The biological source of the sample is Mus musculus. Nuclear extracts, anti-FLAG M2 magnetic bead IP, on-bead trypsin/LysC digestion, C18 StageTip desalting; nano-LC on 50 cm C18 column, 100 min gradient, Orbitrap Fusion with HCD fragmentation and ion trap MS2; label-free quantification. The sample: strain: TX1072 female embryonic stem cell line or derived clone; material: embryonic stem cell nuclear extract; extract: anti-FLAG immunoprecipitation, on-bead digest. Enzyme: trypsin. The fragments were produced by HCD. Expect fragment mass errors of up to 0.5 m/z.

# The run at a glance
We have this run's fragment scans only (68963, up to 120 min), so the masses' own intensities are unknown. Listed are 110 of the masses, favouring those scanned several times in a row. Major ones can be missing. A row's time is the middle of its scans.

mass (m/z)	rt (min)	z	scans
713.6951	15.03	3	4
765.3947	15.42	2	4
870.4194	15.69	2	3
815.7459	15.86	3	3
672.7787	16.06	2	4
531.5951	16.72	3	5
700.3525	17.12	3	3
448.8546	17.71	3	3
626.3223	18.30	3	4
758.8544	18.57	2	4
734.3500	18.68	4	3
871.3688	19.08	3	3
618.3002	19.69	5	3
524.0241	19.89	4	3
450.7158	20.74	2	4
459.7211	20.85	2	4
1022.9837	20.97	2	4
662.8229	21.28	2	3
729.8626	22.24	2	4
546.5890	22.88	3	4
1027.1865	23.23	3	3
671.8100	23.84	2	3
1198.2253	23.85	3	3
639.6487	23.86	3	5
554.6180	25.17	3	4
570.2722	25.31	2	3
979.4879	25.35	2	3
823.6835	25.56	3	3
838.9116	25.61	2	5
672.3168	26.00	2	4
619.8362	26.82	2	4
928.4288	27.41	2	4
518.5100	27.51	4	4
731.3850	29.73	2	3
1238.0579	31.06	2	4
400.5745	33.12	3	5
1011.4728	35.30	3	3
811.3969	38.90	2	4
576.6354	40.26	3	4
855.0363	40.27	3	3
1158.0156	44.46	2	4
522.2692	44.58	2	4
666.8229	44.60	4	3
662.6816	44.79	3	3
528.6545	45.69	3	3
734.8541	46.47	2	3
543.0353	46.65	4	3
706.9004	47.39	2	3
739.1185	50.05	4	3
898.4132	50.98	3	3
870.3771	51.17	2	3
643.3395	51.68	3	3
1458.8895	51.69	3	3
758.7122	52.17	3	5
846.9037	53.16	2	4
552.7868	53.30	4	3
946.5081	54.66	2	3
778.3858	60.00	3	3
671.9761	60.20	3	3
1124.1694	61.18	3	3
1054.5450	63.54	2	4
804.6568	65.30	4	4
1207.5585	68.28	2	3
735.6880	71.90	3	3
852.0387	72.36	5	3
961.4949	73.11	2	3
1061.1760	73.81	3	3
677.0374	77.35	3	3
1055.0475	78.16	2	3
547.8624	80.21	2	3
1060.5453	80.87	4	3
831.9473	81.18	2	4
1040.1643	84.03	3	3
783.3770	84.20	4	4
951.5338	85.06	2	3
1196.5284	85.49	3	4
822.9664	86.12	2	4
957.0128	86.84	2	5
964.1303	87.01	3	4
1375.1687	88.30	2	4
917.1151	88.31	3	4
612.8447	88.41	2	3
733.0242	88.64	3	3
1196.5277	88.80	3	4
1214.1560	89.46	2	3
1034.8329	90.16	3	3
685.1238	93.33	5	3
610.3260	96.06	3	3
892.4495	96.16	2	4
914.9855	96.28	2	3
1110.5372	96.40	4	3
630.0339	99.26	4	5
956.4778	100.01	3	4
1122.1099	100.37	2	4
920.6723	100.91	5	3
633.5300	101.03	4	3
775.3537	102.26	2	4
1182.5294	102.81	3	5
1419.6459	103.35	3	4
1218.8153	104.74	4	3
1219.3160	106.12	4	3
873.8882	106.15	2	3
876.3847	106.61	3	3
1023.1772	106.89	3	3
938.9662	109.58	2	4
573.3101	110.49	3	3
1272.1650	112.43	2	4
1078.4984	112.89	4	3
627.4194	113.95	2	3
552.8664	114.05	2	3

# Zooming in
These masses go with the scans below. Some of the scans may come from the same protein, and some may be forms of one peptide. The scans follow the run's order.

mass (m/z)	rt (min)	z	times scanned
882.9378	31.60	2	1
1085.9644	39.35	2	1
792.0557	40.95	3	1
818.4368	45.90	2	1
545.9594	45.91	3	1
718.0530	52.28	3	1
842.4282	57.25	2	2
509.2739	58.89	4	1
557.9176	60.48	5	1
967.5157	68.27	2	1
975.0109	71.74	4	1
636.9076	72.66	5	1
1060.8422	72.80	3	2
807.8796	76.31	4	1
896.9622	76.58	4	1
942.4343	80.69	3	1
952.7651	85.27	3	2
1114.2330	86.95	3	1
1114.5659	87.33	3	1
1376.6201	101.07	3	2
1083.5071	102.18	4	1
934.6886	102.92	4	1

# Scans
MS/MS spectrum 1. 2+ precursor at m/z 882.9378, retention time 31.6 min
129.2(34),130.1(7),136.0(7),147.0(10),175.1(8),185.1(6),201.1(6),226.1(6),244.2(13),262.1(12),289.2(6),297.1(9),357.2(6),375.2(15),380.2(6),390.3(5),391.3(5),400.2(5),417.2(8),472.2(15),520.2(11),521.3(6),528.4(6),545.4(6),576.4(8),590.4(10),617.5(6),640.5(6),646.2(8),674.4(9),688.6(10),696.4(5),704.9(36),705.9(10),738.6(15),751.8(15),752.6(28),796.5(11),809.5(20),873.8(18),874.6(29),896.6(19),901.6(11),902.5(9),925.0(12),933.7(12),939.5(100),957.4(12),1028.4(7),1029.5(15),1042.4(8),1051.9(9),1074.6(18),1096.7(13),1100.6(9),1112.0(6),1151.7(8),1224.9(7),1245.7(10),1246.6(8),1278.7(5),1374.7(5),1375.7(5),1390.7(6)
Ions assigned:
147.0 → y1
262.1 → y2
375.2 → y3
901.6 → y7
1029.5 → y8
1245.7 → y10
1374.7 → y11
809.5 → y13(2+)
391.3 → b3
520.2 → b4
1390.7 → b11
129.2 → y1-H2O
244.2 → y2-H2O
357.2 → y3-H2O
590.4 → b5-NH3
873.8 → precursor-H2O(2+)
136.0 → Imm-Y
1246.6 → y10 iso1
1375.7 → y11 iso1
Best hit: FDKESEKYYSILDK
Estimated confidence: secure
Protein: Rho GTPase activating protein 42 (Arhgap42, A0A1L1SSL0)

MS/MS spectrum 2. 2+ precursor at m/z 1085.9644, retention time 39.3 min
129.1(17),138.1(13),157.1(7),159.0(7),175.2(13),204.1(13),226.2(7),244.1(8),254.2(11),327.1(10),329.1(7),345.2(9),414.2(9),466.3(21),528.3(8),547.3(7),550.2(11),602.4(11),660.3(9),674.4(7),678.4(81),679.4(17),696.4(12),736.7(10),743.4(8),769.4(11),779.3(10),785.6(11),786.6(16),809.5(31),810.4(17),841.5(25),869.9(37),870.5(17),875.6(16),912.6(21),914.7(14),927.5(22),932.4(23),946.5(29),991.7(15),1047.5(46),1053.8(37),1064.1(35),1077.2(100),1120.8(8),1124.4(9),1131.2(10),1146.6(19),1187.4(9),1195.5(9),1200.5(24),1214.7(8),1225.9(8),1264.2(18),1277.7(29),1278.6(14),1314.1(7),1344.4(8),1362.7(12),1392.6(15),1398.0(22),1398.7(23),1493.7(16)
Ions assigned:
466.3 → y3
678.4 → y5
809.5 → y6
946.5 → y7
1047.5 → y8
1146.6 → y9
1277.7 → y10
1392.6 → y11
1493.7 → y12
869.9 → y14(2+)
927.5 → y15(2+)
547.3 → b5
779.3 → b7
1124.4 → b10
1362.7 → b12
129.1 → y1-H2O
660.3 → y5-H2O or b6-H2O
1077.2 → precursor-H2O(2+)
679.4 → y5 iso1
810.4 → y6 iso1
1278.6 → y10 iso1
Best hit: TSEDNMTDMVTHMPDRYK
Estimated confidence: secure
Protein: Rho GTPase-activating protein 23 (Arhgap23, Q69ZH9)

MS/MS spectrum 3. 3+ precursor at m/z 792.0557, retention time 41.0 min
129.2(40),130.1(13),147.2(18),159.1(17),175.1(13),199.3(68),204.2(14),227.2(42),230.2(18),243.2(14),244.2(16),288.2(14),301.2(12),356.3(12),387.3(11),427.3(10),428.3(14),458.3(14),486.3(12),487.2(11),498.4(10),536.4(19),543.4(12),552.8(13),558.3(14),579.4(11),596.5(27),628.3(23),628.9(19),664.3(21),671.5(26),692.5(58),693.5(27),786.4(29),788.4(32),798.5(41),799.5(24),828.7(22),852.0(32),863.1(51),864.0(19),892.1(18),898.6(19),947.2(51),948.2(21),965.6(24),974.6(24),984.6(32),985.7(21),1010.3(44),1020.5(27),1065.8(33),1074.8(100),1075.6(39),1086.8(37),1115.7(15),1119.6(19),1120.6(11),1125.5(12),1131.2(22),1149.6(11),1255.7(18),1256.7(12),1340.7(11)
Ions assigned:
147.2 → y1
536.4 → y4
692.5 → y6
1020.5 → y9
1149.6 → y10
974.6 → y17(2+)
1010.3 → y18(2+)
1074.8 → y19(2+)
1131.2 → y20(2+)
227.2 → b2
356.3 → b3
427.3 → b4
129.2 → y1-H2O
387.3 → y3-H2O
965.6 → y17-H2O(2+)
1065.8 → y19-H2O(2+)
199.3 → a2
786.4 → precursor-H2O(3+)
693.5 → y6 iso1
Best hit: LLEAEQRAENAETQVGVMEEK
Estimated confidence: secure
Protein: Pleckstrin homology domain-containing family H member 1 (Plekhh1, Q80TI1)

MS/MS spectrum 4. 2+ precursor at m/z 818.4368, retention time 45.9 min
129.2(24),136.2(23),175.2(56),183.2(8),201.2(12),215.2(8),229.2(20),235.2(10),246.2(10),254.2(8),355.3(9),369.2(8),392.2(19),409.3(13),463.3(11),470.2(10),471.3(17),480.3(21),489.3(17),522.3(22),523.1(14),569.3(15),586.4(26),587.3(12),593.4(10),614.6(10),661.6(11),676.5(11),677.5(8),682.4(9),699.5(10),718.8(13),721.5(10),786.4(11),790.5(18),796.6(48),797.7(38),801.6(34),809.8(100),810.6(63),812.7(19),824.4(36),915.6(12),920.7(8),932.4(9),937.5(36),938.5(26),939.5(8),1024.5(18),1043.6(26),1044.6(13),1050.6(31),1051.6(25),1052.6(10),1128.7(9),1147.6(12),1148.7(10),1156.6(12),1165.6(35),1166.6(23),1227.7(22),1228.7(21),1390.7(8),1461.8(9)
Ions assigned:
175.2 → y1
246.2 → y2
409.3 → y3
480.3 → y4
593.4 → y5
721.5 → y6
824.4 → y7
937.5 → y8
1050.6 → y9
1165.6 → y10
661.6 → y11(2+)
201.2 → b2
471.3 → b4
586.4 → b5
699.5 → b6
915.6 → b8
1043.6 → b9
522.3 → b9(2+)
1156.6 → b10
1227.7 → b11
1390.7 → b12
1461.8 → b13
229.2 → y2-NH3
392.2 → y3-NH3
463.3 → y4-NH3
1147.6 → y10-H2O
183.2 → b2-H2O
569.3 → b5-NH3
682.4 → b6-NH3
1128.7 → a10
809.8 → precursor-H2O(2+)
136.2 → Imm-Y
587.3 → b5 iso1
938.5 → y8 iso1
1044.6 → b9 iso1
1051.6 → y9 iso1
1166.6 → y10 iso1
1228.7 → b11 iso1
Best hit: VTNRDIICQIAYAR
Estimated confidence: secure
Protein: Large ribosomal subunit protein uL18 (Rpl5, P47962)

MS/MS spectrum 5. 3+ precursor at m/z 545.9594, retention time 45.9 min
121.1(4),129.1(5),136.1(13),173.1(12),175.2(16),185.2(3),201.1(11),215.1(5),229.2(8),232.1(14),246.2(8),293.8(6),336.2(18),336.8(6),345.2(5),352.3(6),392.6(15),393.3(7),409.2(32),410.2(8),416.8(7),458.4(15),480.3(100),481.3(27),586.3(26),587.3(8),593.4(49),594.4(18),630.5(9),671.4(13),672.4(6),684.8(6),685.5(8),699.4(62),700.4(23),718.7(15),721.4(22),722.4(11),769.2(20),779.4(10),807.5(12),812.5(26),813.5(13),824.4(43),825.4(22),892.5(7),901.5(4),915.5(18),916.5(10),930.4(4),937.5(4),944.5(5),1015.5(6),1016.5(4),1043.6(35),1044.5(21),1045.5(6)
Same neutral mass as scan 4, in a different charge state and at about the same time. The peaks in common include that scan's y1, y2, y3, y4, y5, y6, y7 and y8.
Ions assigned:
175.2 → y1
246.2 → y2
409.2 → y3
480.3 → y4
593.4 → y5
721.4 → y6
824.4 → y7
937.5 → y8
718.7 → y12(2+)
769.2 → y13(2+)
201.1 → b2
586.3 → b5
293.8 → b5(2+)
699.4 → b6
812.5 → b7
915.5 → b8
458.4 → b8(2+)
1043.6 → b9
229.2 → y2-NH3
173.1 → a2
671.4 → a6
136.1 → Imm-Y
410.2 → y3 iso1
481.3 → y4 iso1
587.3 → b5 iso1
594.4 → y5 iso1
700.4 → b6 iso1
722.4 → y6 iso1
813.5 → b7 iso1
825.4 → y7 iso1
916.5 → b8 iso1
1044.5 → b9 iso1
Best hit: VTNRDIICQIAYAR
Estimated confidence: secure
Protein: Large ribosomal subunit protein uL18 (Rpl5, P47962)

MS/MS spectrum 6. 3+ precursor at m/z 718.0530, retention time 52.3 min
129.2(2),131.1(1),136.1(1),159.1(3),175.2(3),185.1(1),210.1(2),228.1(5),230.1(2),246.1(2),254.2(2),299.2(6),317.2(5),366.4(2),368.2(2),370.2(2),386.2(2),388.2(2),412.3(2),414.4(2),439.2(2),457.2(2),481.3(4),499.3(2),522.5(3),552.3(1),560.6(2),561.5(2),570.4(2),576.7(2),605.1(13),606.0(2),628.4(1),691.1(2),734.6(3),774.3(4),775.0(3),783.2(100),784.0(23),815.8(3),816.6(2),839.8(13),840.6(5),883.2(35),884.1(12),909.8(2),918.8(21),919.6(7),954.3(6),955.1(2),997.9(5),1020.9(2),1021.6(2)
Ions assigned:
175.2 → y1
605.1 → y11(2+)
734.6 → y14(2+)
783.2 → y15(2+)
522.5 → y15(3+)
839.8 → y16(2+)
883.2 → y17(2+)
918.8 → y18(2+)
954.3 → y19(2+)
997.9 → y20(2+)
159.1 → b2
317.2 → b4
1021.6 → y9-NH3
228.1 → b3-H2O
299.2 → b4-H2O
370.2 → b5-H2O
457.2 → b6-H2O
570.4 → b7-H2O
Best hit: ASSAASLPSGDLGALQGLPQRR
Estimated confidence: secure
Protein: Rho GTPase-activating protein 23 (Arhgap23, Q69ZH9)

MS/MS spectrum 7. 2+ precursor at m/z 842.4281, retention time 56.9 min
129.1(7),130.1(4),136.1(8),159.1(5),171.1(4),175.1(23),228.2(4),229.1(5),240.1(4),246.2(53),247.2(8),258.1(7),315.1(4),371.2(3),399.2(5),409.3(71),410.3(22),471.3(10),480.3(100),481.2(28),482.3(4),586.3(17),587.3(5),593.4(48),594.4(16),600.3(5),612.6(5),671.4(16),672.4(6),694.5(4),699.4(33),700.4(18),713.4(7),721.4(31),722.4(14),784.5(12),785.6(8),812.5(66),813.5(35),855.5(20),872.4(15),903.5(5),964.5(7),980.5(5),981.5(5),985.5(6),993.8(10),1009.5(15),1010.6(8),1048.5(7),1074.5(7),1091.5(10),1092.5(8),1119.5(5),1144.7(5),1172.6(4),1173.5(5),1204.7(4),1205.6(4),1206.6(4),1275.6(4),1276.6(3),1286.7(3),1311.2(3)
Against scan 4, this peptide measures about 47.98 Da heavier. The peaks in common include that scan's b5, b6, y1, y2, y3, y4, y5 and y6. Shifted by that mass: scan 4's b9 to 1091.5, b10 to 1204.7, b11 to 1275.6, y7 to 872.4, y8 to 985.5.
Ions assigned:
175.1 → y1
246.2 → y2
409.3 → y3
480.3 → y4
593.4 → y5
721.4 → y6
872.4 → y7
985.5 → y8
315.1 → b3
471.3 → b4
586.3 → b5
699.4 → b6
812.5 → b7
1091.5 → b9
1204.7 → b10
1275.6 → b11
228.2 → y2-H2O
229.1 → y2-NH3
1074.5 → b9-NH3
671.4 → a6
136.1 → Imm-Y
410.3 → y3 iso1
481.2 → y4 iso1
587.3 → b5 iso1
594.4 → y5 iso1
700.4 → b6 iso1
722.4 → y6 iso1
813.5 → b7 iso1
1092.5 → b9 iso1
1205.6 → b10 iso1
1276.6 → b11 iso1
Best hit: VTNRDIIC[+47.9847]QIAYAR
Estimated confidence: probable
Protein: Large ribosomal subunit protein uL18 (Rpl5, P47962)

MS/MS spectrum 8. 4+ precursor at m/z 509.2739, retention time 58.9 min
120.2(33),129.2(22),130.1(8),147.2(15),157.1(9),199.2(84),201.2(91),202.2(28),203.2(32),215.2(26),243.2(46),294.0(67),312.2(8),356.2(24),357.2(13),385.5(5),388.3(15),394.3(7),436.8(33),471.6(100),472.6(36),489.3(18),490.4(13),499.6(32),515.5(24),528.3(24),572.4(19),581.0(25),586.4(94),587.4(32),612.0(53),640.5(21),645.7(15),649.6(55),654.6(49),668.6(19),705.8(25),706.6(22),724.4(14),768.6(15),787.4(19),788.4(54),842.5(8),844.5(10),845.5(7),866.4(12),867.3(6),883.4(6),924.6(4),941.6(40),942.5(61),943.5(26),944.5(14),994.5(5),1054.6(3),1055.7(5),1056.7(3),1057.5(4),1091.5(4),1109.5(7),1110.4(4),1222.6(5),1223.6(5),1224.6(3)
Ions assigned:
147.2 → y1
388.3 → y3
489.3 → y4
586.4 → y5
294.0 → y5(2+)
866.4 → b7
994.5 → b8
1109.5 → b9
1222.6 → b10
612.0 → b10(2+)
668.6 → b11(2+)
129.2 → y1-H2O
572.4 → b5-H2O
1091.5 → b9-H2O
120.2 → Imm-F
587.4 → y5 iso1
867.3 → b7 iso1
1110.4 → b9 iso1
1223.6 → b10 iso1
Best hit: FMSHSEFKDLILPTIQK
Estimated confidence: secure
Protein: Stalled ribosome sensor GCN1 (Gcn1, E9PVA8)

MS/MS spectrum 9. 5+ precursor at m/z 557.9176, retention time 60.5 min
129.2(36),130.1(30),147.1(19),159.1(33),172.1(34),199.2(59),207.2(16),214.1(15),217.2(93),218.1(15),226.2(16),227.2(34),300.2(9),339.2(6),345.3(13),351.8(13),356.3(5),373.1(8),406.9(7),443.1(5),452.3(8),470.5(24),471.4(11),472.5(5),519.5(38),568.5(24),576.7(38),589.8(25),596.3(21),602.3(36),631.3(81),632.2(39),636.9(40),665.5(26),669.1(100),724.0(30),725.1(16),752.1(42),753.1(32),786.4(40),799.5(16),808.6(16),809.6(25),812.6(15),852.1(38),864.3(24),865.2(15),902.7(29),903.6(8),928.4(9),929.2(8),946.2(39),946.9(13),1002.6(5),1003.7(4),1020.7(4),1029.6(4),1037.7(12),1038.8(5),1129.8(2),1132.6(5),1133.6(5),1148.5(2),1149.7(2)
Ions assigned:
147.1 → y1
373.1 → y3
470.5 → y4
812.6 → y7
406.9 → y7(2+)
1037.7 → y9
519.5 → y9(2+)
864.3 → y15(2+)
576.7 → y15(3+)
928.4 → y16(2+)
724.0 → y19(3+)
129.2 → y1-H2O
452.3 → y4-H2O
1020.7 → y9-NH3
227.2 → b2-H2O
217.2 → a2
159.1 → Imm-W
1038.8 → y9 iso1
Best hit: MIWWANKEPRPPLEPQTIKPILK
Estimated confidence: secure
Protein: Stalled ribosome sensor GCN1 (Gcn1, E9PVA8)

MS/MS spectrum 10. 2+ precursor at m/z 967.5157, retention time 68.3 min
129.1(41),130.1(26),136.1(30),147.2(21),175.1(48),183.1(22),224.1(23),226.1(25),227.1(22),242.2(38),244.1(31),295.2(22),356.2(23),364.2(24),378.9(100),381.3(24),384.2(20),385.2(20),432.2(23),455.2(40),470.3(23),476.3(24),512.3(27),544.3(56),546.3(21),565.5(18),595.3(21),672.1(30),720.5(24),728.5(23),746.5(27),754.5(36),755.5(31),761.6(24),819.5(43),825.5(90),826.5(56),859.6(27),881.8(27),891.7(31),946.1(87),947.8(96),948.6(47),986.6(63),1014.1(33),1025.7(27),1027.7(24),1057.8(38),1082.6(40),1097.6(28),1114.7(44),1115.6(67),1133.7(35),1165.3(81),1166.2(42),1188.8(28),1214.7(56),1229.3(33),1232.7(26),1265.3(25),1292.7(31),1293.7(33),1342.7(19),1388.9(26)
Ions assigned:
147.2 → y1
476.3 → y4
761.6 → y7
986.6 → y9
1115.6 → y10
1214.7 → y11
1342.7 → y12
672.1 → y12(2+)
859.6 → y15(2+)
364.2 → b3
720.5 → b6
819.5 → b7
129.1 → y1-H2O
242.2 → y2-H2O
1097.6 → y10-H2O
Best hit: LCFLDKVEPQATISEIK
Estimated confidence: secure
Protein: Very-long-chain enoyl-CoA reductase (Tecr, Q9CY27)

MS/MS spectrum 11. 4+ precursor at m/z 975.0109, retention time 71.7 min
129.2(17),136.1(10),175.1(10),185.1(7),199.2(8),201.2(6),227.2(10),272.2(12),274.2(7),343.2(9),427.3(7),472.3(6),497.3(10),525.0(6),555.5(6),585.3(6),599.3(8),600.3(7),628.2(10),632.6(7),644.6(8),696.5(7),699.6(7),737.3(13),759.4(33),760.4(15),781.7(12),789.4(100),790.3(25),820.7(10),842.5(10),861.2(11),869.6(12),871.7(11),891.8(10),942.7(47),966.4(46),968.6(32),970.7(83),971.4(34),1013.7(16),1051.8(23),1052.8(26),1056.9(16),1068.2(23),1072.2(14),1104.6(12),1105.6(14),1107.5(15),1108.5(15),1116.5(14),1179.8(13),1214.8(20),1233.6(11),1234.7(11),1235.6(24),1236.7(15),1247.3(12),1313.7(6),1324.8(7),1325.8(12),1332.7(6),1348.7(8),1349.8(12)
Ions assigned: -
Best hit: not identified

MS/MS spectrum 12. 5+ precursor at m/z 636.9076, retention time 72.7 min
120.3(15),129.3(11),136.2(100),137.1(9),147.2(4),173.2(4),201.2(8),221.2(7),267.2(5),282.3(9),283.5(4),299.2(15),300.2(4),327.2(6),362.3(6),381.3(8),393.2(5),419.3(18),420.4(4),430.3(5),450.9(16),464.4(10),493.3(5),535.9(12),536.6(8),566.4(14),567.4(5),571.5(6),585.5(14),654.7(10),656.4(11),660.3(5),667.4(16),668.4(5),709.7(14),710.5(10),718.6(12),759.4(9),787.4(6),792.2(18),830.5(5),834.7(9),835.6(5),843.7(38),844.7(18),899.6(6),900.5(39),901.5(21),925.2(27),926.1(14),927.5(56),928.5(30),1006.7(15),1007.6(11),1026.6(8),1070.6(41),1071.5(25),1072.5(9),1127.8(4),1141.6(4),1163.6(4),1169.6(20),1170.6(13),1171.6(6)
Ions assigned:
147.2 → y1
362.3 → y4
419.3 → y5
566.4 → y6
667.4 → y7
830.5 → y8
927.5 → y9
464.4 → y9(2+)
1026.6 → y10
1163.6 → y11
718.6 → y14(2+)
792.2 → y15(2+)
843.7 → y16(2+)
925.2 → y17(2+)
1006.7 → y18(2+)
201.2 → b2
656.4 → b6
393.2 → b7(2+)
900.5 → b8
450.9 → b8(2+)
1070.6 → b10
535.9 → b10(2+)
1169.6 → b11
1127.8 → b20(2+)
173.2 → a2
585.5 → b11(2+) or b5
120.3 → Imm-F
136.2 → Imm-Y
420.4 → y5 iso1
668.4 → y7 iso1
901.5 → b8 iso1
928.5 → y9 iso1
1071.5 → b10 iso1
1170.6 → b11 iso1
Best hit: ISRVEAEDLGVYYCFQGSHVPYTFGGGTK
Estimated confidence: secure
Protein: a variant or close relative of IgE L chain kappa (A0A0D5ZY64)

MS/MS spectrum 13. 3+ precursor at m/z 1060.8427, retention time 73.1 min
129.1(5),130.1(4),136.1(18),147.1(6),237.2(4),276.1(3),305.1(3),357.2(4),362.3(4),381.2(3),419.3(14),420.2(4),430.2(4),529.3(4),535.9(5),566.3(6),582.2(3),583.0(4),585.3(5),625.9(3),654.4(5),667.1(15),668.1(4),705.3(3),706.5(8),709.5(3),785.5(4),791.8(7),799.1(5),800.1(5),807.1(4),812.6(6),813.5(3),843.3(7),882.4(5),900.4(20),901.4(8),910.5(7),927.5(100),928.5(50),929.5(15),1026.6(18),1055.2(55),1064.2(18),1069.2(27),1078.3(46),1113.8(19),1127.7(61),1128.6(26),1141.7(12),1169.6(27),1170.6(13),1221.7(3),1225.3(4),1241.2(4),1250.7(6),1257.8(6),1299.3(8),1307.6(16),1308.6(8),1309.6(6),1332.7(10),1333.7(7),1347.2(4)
Same neutral mass as scan 12, in a different charge state and at about the same time. Shared peaks include that scan's b20(2+), y1, y4, y5, y6, y9, y10 and y16(2+).
Ions assigned:
147.1 → y1
305.1 → y3
362.3 → y4
419.3 → y5
566.3 → y6
927.5 → y9
1026.6 → y10
1250.7 → y12
625.9 → y12(2+)
1307.6 → y13
654.4 → y13(2+)
843.3 → y16(2+)
357.2 → b3
585.3 → b5
785.5 → b7
900.4 → b8
535.9 → b10(2+)
1169.6 → b11
1332.7 → b12
667.1 → b12(2+)
1078.3 → b19(2+)
1127.7 → b20(2+)
1257.8 → b22(2+)
129.1 → y1-H2O
910.5 → y9-NH3
709.5 → y14-H2O(2+)
882.4 → b8-H2O
1069.2 → b19-H2O(2+)
1055.2 → precursor-H2O(3+)
136.1 → Imm-Y
420.2 → y5 iso1
901.4 → b8 iso1
928.5 → y9 iso1
1170.6 → b11 iso1
1308.6 → y13 iso1
1333.7 → b12 iso1
Best hit: ISRVEAEDLGVYYCFQGSHVPYTFGGGTK
Estimated confidence: secure
Protein: a variant or close relative of IgE L chain kappa (A0A0D5ZY64)

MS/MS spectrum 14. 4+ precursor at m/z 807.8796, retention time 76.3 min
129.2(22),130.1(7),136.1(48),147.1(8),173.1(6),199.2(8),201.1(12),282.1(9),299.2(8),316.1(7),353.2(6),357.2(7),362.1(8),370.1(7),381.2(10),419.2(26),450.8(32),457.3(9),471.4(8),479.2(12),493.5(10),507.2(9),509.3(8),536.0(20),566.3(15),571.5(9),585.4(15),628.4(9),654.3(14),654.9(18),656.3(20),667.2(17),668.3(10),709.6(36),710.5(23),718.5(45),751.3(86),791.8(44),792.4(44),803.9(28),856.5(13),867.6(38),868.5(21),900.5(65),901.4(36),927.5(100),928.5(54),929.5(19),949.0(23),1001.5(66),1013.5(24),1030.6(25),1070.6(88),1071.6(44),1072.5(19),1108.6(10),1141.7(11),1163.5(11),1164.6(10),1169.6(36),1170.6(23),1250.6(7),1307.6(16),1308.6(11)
Ions assigned:
147.1 → y1
362.1 → y4
419.2 → y5
566.3 → y6
927.5 → y9
867.6 → y16(2+)
949.0 → y17(2+)
1030.6 → y18(2+)
1108.6 → y20(2+)
201.1 → b2
357.2 → b3
656.3 → b6
900.5 → b8
450.8 → b8(2+)
1013.5 → b9
507.2 → b9(2+)
1070.6 → b10
536.0 → b10(2+)
1169.6 → b11
129.2 → y1-H2O
173.1 → a2
628.4 → a6
585.4 → b5 or b11(2+)
667.2 → y7 or b12(2+)
136.1 → Imm-Y
901.4 → b8 iso1
928.5 → y9 iso1
1071.6 → b10 iso1
1170.6 → b11 iso1
Best hit: ISRVEAEDLGVYYCFQGSHFPYTFGGGTK
Estimated confidence: secure
Protein: a variant or close relative of IgE L chain kappa (A0A0D5ZY64)

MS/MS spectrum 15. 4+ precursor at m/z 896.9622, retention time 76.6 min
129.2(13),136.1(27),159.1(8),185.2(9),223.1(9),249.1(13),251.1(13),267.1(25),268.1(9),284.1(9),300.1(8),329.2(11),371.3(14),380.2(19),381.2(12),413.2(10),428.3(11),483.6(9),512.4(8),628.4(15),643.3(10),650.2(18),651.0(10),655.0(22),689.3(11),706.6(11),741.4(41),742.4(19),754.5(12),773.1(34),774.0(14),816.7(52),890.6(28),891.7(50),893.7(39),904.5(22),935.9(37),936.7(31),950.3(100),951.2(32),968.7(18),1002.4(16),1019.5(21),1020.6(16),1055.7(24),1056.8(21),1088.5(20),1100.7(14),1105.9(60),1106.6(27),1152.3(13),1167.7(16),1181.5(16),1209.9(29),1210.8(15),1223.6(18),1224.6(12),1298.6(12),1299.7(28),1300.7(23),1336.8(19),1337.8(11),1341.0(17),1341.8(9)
Ions assigned:
329.2 → y3
428.3 → y4
741.4 → y7
371.3 → y7(2+)
904.5 → y8
1019.5 → y9
1223.6 → y11
655.0 → b12(2+)
816.7 → b15(2+)
893.7 → b17(2+)
950.3 → b18(2+)
1181.5 → b22(2+)
1209.9 → b23(2+)
1341.0 → b25(2+)
136.1 → Imm-Y
742.4 → y7 iso1
1020.6 → y9 iso1
1224.6 → y11 iso1
Best hit: SRLLSPIASNRLPPEPGLPDSYGFDYPTDVGPR as its M+1 isotope
Estimated confidence: probable
Protein: Ribonucleoprotein PTB-binding 1 (Raver1, Q9CW46)

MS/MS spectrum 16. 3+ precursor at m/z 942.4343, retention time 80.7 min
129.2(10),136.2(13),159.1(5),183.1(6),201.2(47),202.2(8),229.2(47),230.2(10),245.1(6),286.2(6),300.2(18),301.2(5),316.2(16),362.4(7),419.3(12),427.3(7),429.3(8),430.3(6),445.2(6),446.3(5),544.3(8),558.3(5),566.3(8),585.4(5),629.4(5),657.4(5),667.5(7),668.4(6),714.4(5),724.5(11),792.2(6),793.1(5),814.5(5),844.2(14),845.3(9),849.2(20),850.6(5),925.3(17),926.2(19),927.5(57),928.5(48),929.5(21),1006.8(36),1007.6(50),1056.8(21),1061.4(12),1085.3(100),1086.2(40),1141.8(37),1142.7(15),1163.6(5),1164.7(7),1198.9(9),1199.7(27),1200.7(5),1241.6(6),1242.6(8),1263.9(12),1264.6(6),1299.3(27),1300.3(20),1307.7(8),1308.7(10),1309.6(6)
Compared with scan 12, this peptide measures about 355.22 Da lighter. The peaks in common include that scan's y5, y6, y7, y9, y11, y16(2+), y17(2+) and y18(2+).
Ions assigned:
362.4 → y4
419.3 → y5
566.3 → y6
667.5 → y7
927.5 → y9
1163.6 → y11
1307.7 → y13
844.2 → y16(2+)
925.3 → y17(2+)
1006.8 → y18(2+)
1056.8 → y19(2+)
1085.3 → y20(2+)
1141.8 → y21(2+)
1198.9 → y22(2+)
1263.9 → y23(2+)
1299.3 → y24(2+)
229.2 → b2
300.2 → b3
429.3 → b4
544.3 → b5
657.4 → b6
714.4 → b7
1242.6 → b11
129.2 → y1-H2O
201.2 → a2
629.4 → a6
136.2 → Imm-Y
Best hit: VEAEDLGVYYCFQ[+0.9840]GSHVPYTFGGGTK
Estimated confidence: probable
Protein: a variant or close relative of IgE L chain kappa (A0A0D5ZY64)

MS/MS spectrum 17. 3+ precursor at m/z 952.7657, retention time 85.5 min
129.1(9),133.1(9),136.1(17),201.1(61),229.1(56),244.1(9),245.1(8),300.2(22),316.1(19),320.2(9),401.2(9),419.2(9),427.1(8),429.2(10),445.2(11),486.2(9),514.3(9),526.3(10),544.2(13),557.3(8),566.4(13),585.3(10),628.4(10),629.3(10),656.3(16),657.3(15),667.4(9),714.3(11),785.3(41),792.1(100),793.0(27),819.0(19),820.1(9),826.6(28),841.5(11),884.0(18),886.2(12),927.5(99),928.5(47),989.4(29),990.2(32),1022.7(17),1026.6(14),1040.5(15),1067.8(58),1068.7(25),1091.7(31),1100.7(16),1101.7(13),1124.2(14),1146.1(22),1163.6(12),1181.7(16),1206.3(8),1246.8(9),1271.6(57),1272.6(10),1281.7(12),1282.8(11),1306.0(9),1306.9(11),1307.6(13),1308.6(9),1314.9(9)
Compared with scan 16, this peptide measures about 30.99 Da heavier. Recurring here: scan 16's b5, b7, y5, y6, y7, y9, y11 and y13. Moved by the same mass, divided by the ion's charge: scan 16's y18(2+) to 1022.7, y20(2+) to 1100.7, y24(2+) to 1314.9.
Ions assigned:
419.2 → y5
566.4 → y6
667.4 → y7
927.5 → y9
1026.6 → y10
1163.6 → y11
1307.6 → y13
792.1 → y15(2+)
1022.7 → y18(2+)
1100.7 → y20(2+)
1314.9 → y24(2+)
229.1 → b2
300.2 → b3
429.2 → b4
544.2 → b5
714.3 → b7
1146.1 → b20(2+)
129.1 → y1-H2O
1091.7 → y20-H2O(2+)
526.3 → b5-H2O
201.1 → a2
401.2 → y5-H2O or a4
136.1 → Imm-Y
928.5 → y9 iso1
1308.6 → y13 iso1
Best hit: VEAEDLGVYYC[+31.9898]FQGSHVPYTFGGGTK
Estimated confidence: probable
Protein: a variant or close relative of IgE L chain kappa (A0A0D5ZY64)

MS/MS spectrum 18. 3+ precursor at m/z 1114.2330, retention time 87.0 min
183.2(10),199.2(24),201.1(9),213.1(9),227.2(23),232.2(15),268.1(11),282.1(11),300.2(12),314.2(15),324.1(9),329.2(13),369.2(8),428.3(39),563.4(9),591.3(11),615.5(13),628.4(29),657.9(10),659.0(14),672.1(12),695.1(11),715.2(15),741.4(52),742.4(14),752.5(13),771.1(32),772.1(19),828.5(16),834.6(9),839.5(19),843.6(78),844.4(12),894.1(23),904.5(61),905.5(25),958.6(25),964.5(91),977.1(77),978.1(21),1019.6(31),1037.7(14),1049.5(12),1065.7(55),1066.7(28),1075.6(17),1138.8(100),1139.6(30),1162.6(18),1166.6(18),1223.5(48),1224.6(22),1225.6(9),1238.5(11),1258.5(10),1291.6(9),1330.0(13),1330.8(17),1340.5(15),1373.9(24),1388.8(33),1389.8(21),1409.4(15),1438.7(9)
Ions assigned:
329.2 → y3
428.3 → y4
741.4 → y7
904.5 → y8
1019.6 → y9
1166.6 → y10
1223.5 → y11
843.6 → y15(2+)
977.1 → y18(2+)
1138.8 → y21(2+)
1330.0 → y24(2+)
1373.9 → y25(2+)
1409.4 → y26(2+)
227.2 → b2
314.2 → b3
1065.7 → b10
1162.6 → b11
1388.8 → b13
695.1 → b13(2+)
828.5 → b16(2+)
834.6 → y15-H2O(2+)
1291.6 → b24-H2O(2+)
199.2 → a2
1037.7 → a10
742.4 → y7 iso1
905.5 → y8 iso1
1066.7 → b10 iso1
1224.6 → y11 iso1
1389.8 → b13 iso1
Best hit: LLSPIASNRLPPEPGLPDSYGFDYPTDVGPR
Estimated confidence: secure
Protein: Ribonucleoprotein PTB-binding 1 (Raver1, Q9CW46)

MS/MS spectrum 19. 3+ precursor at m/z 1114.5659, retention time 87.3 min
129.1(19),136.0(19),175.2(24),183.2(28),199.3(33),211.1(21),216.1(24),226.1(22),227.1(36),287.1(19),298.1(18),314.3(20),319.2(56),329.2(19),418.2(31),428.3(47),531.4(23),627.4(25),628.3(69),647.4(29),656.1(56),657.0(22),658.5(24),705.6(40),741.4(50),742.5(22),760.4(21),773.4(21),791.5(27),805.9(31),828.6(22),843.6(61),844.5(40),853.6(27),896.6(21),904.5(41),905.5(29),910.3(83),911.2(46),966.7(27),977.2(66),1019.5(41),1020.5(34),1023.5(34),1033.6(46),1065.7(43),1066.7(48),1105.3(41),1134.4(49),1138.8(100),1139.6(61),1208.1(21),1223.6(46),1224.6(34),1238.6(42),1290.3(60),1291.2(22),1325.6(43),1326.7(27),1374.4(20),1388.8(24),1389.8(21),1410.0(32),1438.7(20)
Ions assigned:
175.2 → y1
329.2 → y3
428.3 → y4
741.4 → y7
904.5 → y8
1019.5 → y9
1223.6 → y11
843.6 → y15(2+)
977.2 → y18(2+)
1138.8 → y21(2+)
227.1 → b2
314.3 → b3
1065.7 → b10
1388.8 → b13
828.6 → b16(2+)
627.4 → y6-NH3
199.3 → a2
136.0 → Imm-Y
742.5 → y7 iso1
905.5 → y8 iso1
1224.6 → y11 iso1
1389.8 → b13 iso1
Best hit: LLSPIASNRLPPEPGLPDSYGFDYPTDVGPR as its M+1 isotope
Estimated confidence: favoured
Alternative assignments: LLSPIASN[+0.9840]RLPPEPGLPDSYGFDYPTDVGPR (outside chance)
Deamidation and a 13C precursor both add about 1 Da.
Protein: Ribonucleoprotein PTB-binding 1 (Raver1, Q9CW46), if the peptide is right

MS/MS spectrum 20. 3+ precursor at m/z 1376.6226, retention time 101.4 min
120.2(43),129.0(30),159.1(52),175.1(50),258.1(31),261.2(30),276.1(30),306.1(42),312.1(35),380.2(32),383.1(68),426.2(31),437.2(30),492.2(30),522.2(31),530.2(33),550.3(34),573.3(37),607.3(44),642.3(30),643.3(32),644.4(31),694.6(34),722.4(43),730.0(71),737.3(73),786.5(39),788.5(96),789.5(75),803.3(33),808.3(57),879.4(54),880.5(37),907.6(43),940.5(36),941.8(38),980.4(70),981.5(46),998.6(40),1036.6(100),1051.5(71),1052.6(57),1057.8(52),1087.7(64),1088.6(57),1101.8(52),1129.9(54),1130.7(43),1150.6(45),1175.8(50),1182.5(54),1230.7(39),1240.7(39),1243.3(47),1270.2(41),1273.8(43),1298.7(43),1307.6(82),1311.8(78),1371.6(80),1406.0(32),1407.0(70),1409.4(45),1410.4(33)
Ions assigned:
276.1 → y2
788.5 → y7
1087.7 → y10
1273.8 → y12
1101.8 → y22(2+)
306.1 → b3
492.2 → b4
607.3 → b5
129.0 → y1-H2O
120.2 → Imm-F
Best hit: TGFWDCCSTSYAQSLEFDGSEGNAIANSVGEIPSKLSEK
Estimated confidence: probable
Protein: ORC ubiquitin ligase 1 (Obi1, Q8K2Y0)

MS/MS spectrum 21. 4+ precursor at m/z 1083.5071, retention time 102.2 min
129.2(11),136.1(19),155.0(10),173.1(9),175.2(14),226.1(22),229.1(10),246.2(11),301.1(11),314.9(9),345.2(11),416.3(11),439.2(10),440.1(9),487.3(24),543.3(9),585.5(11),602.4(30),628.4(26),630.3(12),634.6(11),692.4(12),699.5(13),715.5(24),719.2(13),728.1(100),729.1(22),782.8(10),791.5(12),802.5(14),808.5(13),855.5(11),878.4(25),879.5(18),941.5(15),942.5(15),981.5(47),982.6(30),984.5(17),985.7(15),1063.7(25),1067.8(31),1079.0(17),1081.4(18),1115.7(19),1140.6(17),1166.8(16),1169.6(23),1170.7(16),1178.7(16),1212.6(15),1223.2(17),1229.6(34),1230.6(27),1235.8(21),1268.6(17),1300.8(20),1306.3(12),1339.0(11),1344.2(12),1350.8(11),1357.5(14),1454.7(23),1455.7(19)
Ions assigned:
175.2 → y1
246.2 → y2
416.3 → y4
487.3 → y5
602.4 → y6
715.5 → y7
878.4 → y8
981.5 → y9
1229.6 → y11
1300.8 → y12
692.4 → b6
855.5 → b7
984.5 → b8
1169.6 → b10
585.5 → b10(2+)
1268.6 → b11
699.5 → b12(2+)
1115.7 → b20(2+)
1212.6 → y11-NH3
136.1 → Imm-Y
982.6 → y9 iso1
1170.7 → b10 iso1
1230.6 → y11 iso1
Best hit: FGMDKIYEGQVEVNGGEYNVESIDGQP[+15.9949]GAFTCYLDAGLAR as its M+2 isotope
Estimated confidence: favoured
Alternative assignments: FGM[+15.9949]DKIYEGQVEVNGGEYNVESIDGQPGAFTCYLDAGLAR as its M+2 isotope (outside chance)
The fragments leave the site open.
Protein: Large ribosomal subunit protein uL18 (Rpl5, P47962)

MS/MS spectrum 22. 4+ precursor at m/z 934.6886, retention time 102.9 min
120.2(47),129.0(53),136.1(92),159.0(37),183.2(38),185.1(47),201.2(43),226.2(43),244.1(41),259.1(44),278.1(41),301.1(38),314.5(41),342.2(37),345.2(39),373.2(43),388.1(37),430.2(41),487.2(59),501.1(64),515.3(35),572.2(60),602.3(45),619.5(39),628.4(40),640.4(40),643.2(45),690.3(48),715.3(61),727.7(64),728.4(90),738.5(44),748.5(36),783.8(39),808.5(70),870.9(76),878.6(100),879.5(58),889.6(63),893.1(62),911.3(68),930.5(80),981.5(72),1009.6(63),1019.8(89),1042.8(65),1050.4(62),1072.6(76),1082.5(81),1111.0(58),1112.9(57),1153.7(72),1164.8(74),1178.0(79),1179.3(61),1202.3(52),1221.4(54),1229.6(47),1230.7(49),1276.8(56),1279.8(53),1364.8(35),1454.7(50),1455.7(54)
Ions assigned:
487.2 → y5
602.3 → y6
715.3 → y7
981.5 → y9
1082.5 → y10
1229.6 → y11
1454.7 → y14
1042.8 → y20(2+)
1230.7 → y23(2+)
690.3 → b6
259.1 → b2-H2O
120.2 → Imm-F
136.1 → Imm-Y
1455.7 → y14 iso1
Best hit: IYEGQVEVNGGEYNVESIDGQPGAFTCYLDAGLAR as its M+1 isotope
Estimated confidence: favoured
Alternative assignments: IYEGQVEVN[+0.9840]GGEYNVESIDGQPGAFTCYLDAGLAR (outside chance)
Deamidation and a 13C precursor both add about 1 Da.
Protein: Large ribosomal subunit protein uL18 (Rpl5, P47962)

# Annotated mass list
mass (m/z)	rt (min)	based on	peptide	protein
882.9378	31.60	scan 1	FDKESEKYYSILDK	Arhgap42
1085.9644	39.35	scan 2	TSEDNMTDMVTHMPDRYK	Arhgap23
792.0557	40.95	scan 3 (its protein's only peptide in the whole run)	LLEAEQRAENAETQVGVMEEK	Plekhh1 (rests on one peptide)
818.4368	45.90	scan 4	VTNRDIICQIAYAR	Rpl5
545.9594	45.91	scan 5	VTNRDIICQIAYAR	Rpl5
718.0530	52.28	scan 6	ASSAASLPSGDLGALQGLPQRR	Arhgap23
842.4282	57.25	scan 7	VTNRDIIC[+47.9847]QIAYAR	Rpl5
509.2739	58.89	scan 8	FMSHSEFKDLILPTIQK	Gcn1
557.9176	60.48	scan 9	MIWWANKEPRPPLEPQTIKPILK	Gcn1
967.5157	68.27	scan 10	LCFLDKVEPQATISEIK	Tecr
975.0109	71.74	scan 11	not assigned	-
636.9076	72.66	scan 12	ISRVEAEDLGVYYCFQGSHVPYTFGGGTK	a variant or close relative of IgE L chain kappa (A0A0D5ZY64)
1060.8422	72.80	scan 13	ISRVEAEDLGVYYCFQGSHVPYTFGGGTK	a variant or close relative of IgE L chain kappa (A0A0D5ZY64)
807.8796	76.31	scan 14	ISRVEAEDLGVYYCFQGSHFPYTFGGGTK	a variant or close relative of IgE L chain kappa (A0A0D5ZY64)
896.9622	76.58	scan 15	SRLLSPIASNRLPPEPGLPDSYGFDYPTDVGPR as its M+1 isotope	Raver1
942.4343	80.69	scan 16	VEAEDLGVYYCFQ[+0.9840]GSHVPYTFGGGTK	a variant or close relative of IgE L chain kappa (A0A0D5ZY64)
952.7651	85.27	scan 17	VEAEDLGVYYC[+31.9898]FQGSHVPYTFGGGTK	a variant or close relative of IgE L chain kappa (A0A0D5ZY64)
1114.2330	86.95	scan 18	LLSPIASNRLPPEPGLPDSYGFDYPTDVGPR	Raver1
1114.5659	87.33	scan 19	LLSPIASNRLPPEPGLPDSYGFDYPTDVGPR as its M+1 isotope (uncertain)	Raver1, if the peptide is right
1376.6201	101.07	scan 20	TGFWDCCSTSYAQSLEFDGSEGNAIANSVGEIPSKLSEK	Obi1
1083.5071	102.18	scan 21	FGMDKIYEGQVEVNGGEYNVESIDGQP[+15.9949]GAFTCYLDAGLAR as its M+2 isotope (site uncertain)	Rpl5
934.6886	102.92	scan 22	IYEGQVEVNGGEYNVESIDGQPGAFTCYLDAGLAR as its M+1 isotope (uncertain)	Rpl5

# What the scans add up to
- Scans 2 and 6: 2 peptides of Rho GTPase-activating protein 23 (Arhgap23, Q69ZH9). These scans cover residues 1063-1080 and 1452-1473 of its 1483 residues.
- Scans 4, 5, 7, 21 and 22: 3 peptides of Large ribosomal subunit protein uL18 (Rpl5, P47962). These scans cover residues 55-68 and 113-152 of its 297 residues.
- Scans 8 and 9: 2 peptides of Stalled ribosome sensor GCN1 (Gcn1, E9PVA8). These scans cover residues 252-268 and 2573-2595 of its 2671 residues.
- Scans 12, 13, 14, 16 and 17: 3 peptides of IgE L chain kappa (A0A0D5ZY64) or of its close relatives.
- Scans 15 and 18: 2 peptides of Ribonucleoprotein PTB-binding 1 (Raver1, Q9CW46). These scans cover residues 572-604 of its 748 residues. Scan 19 may belong here too.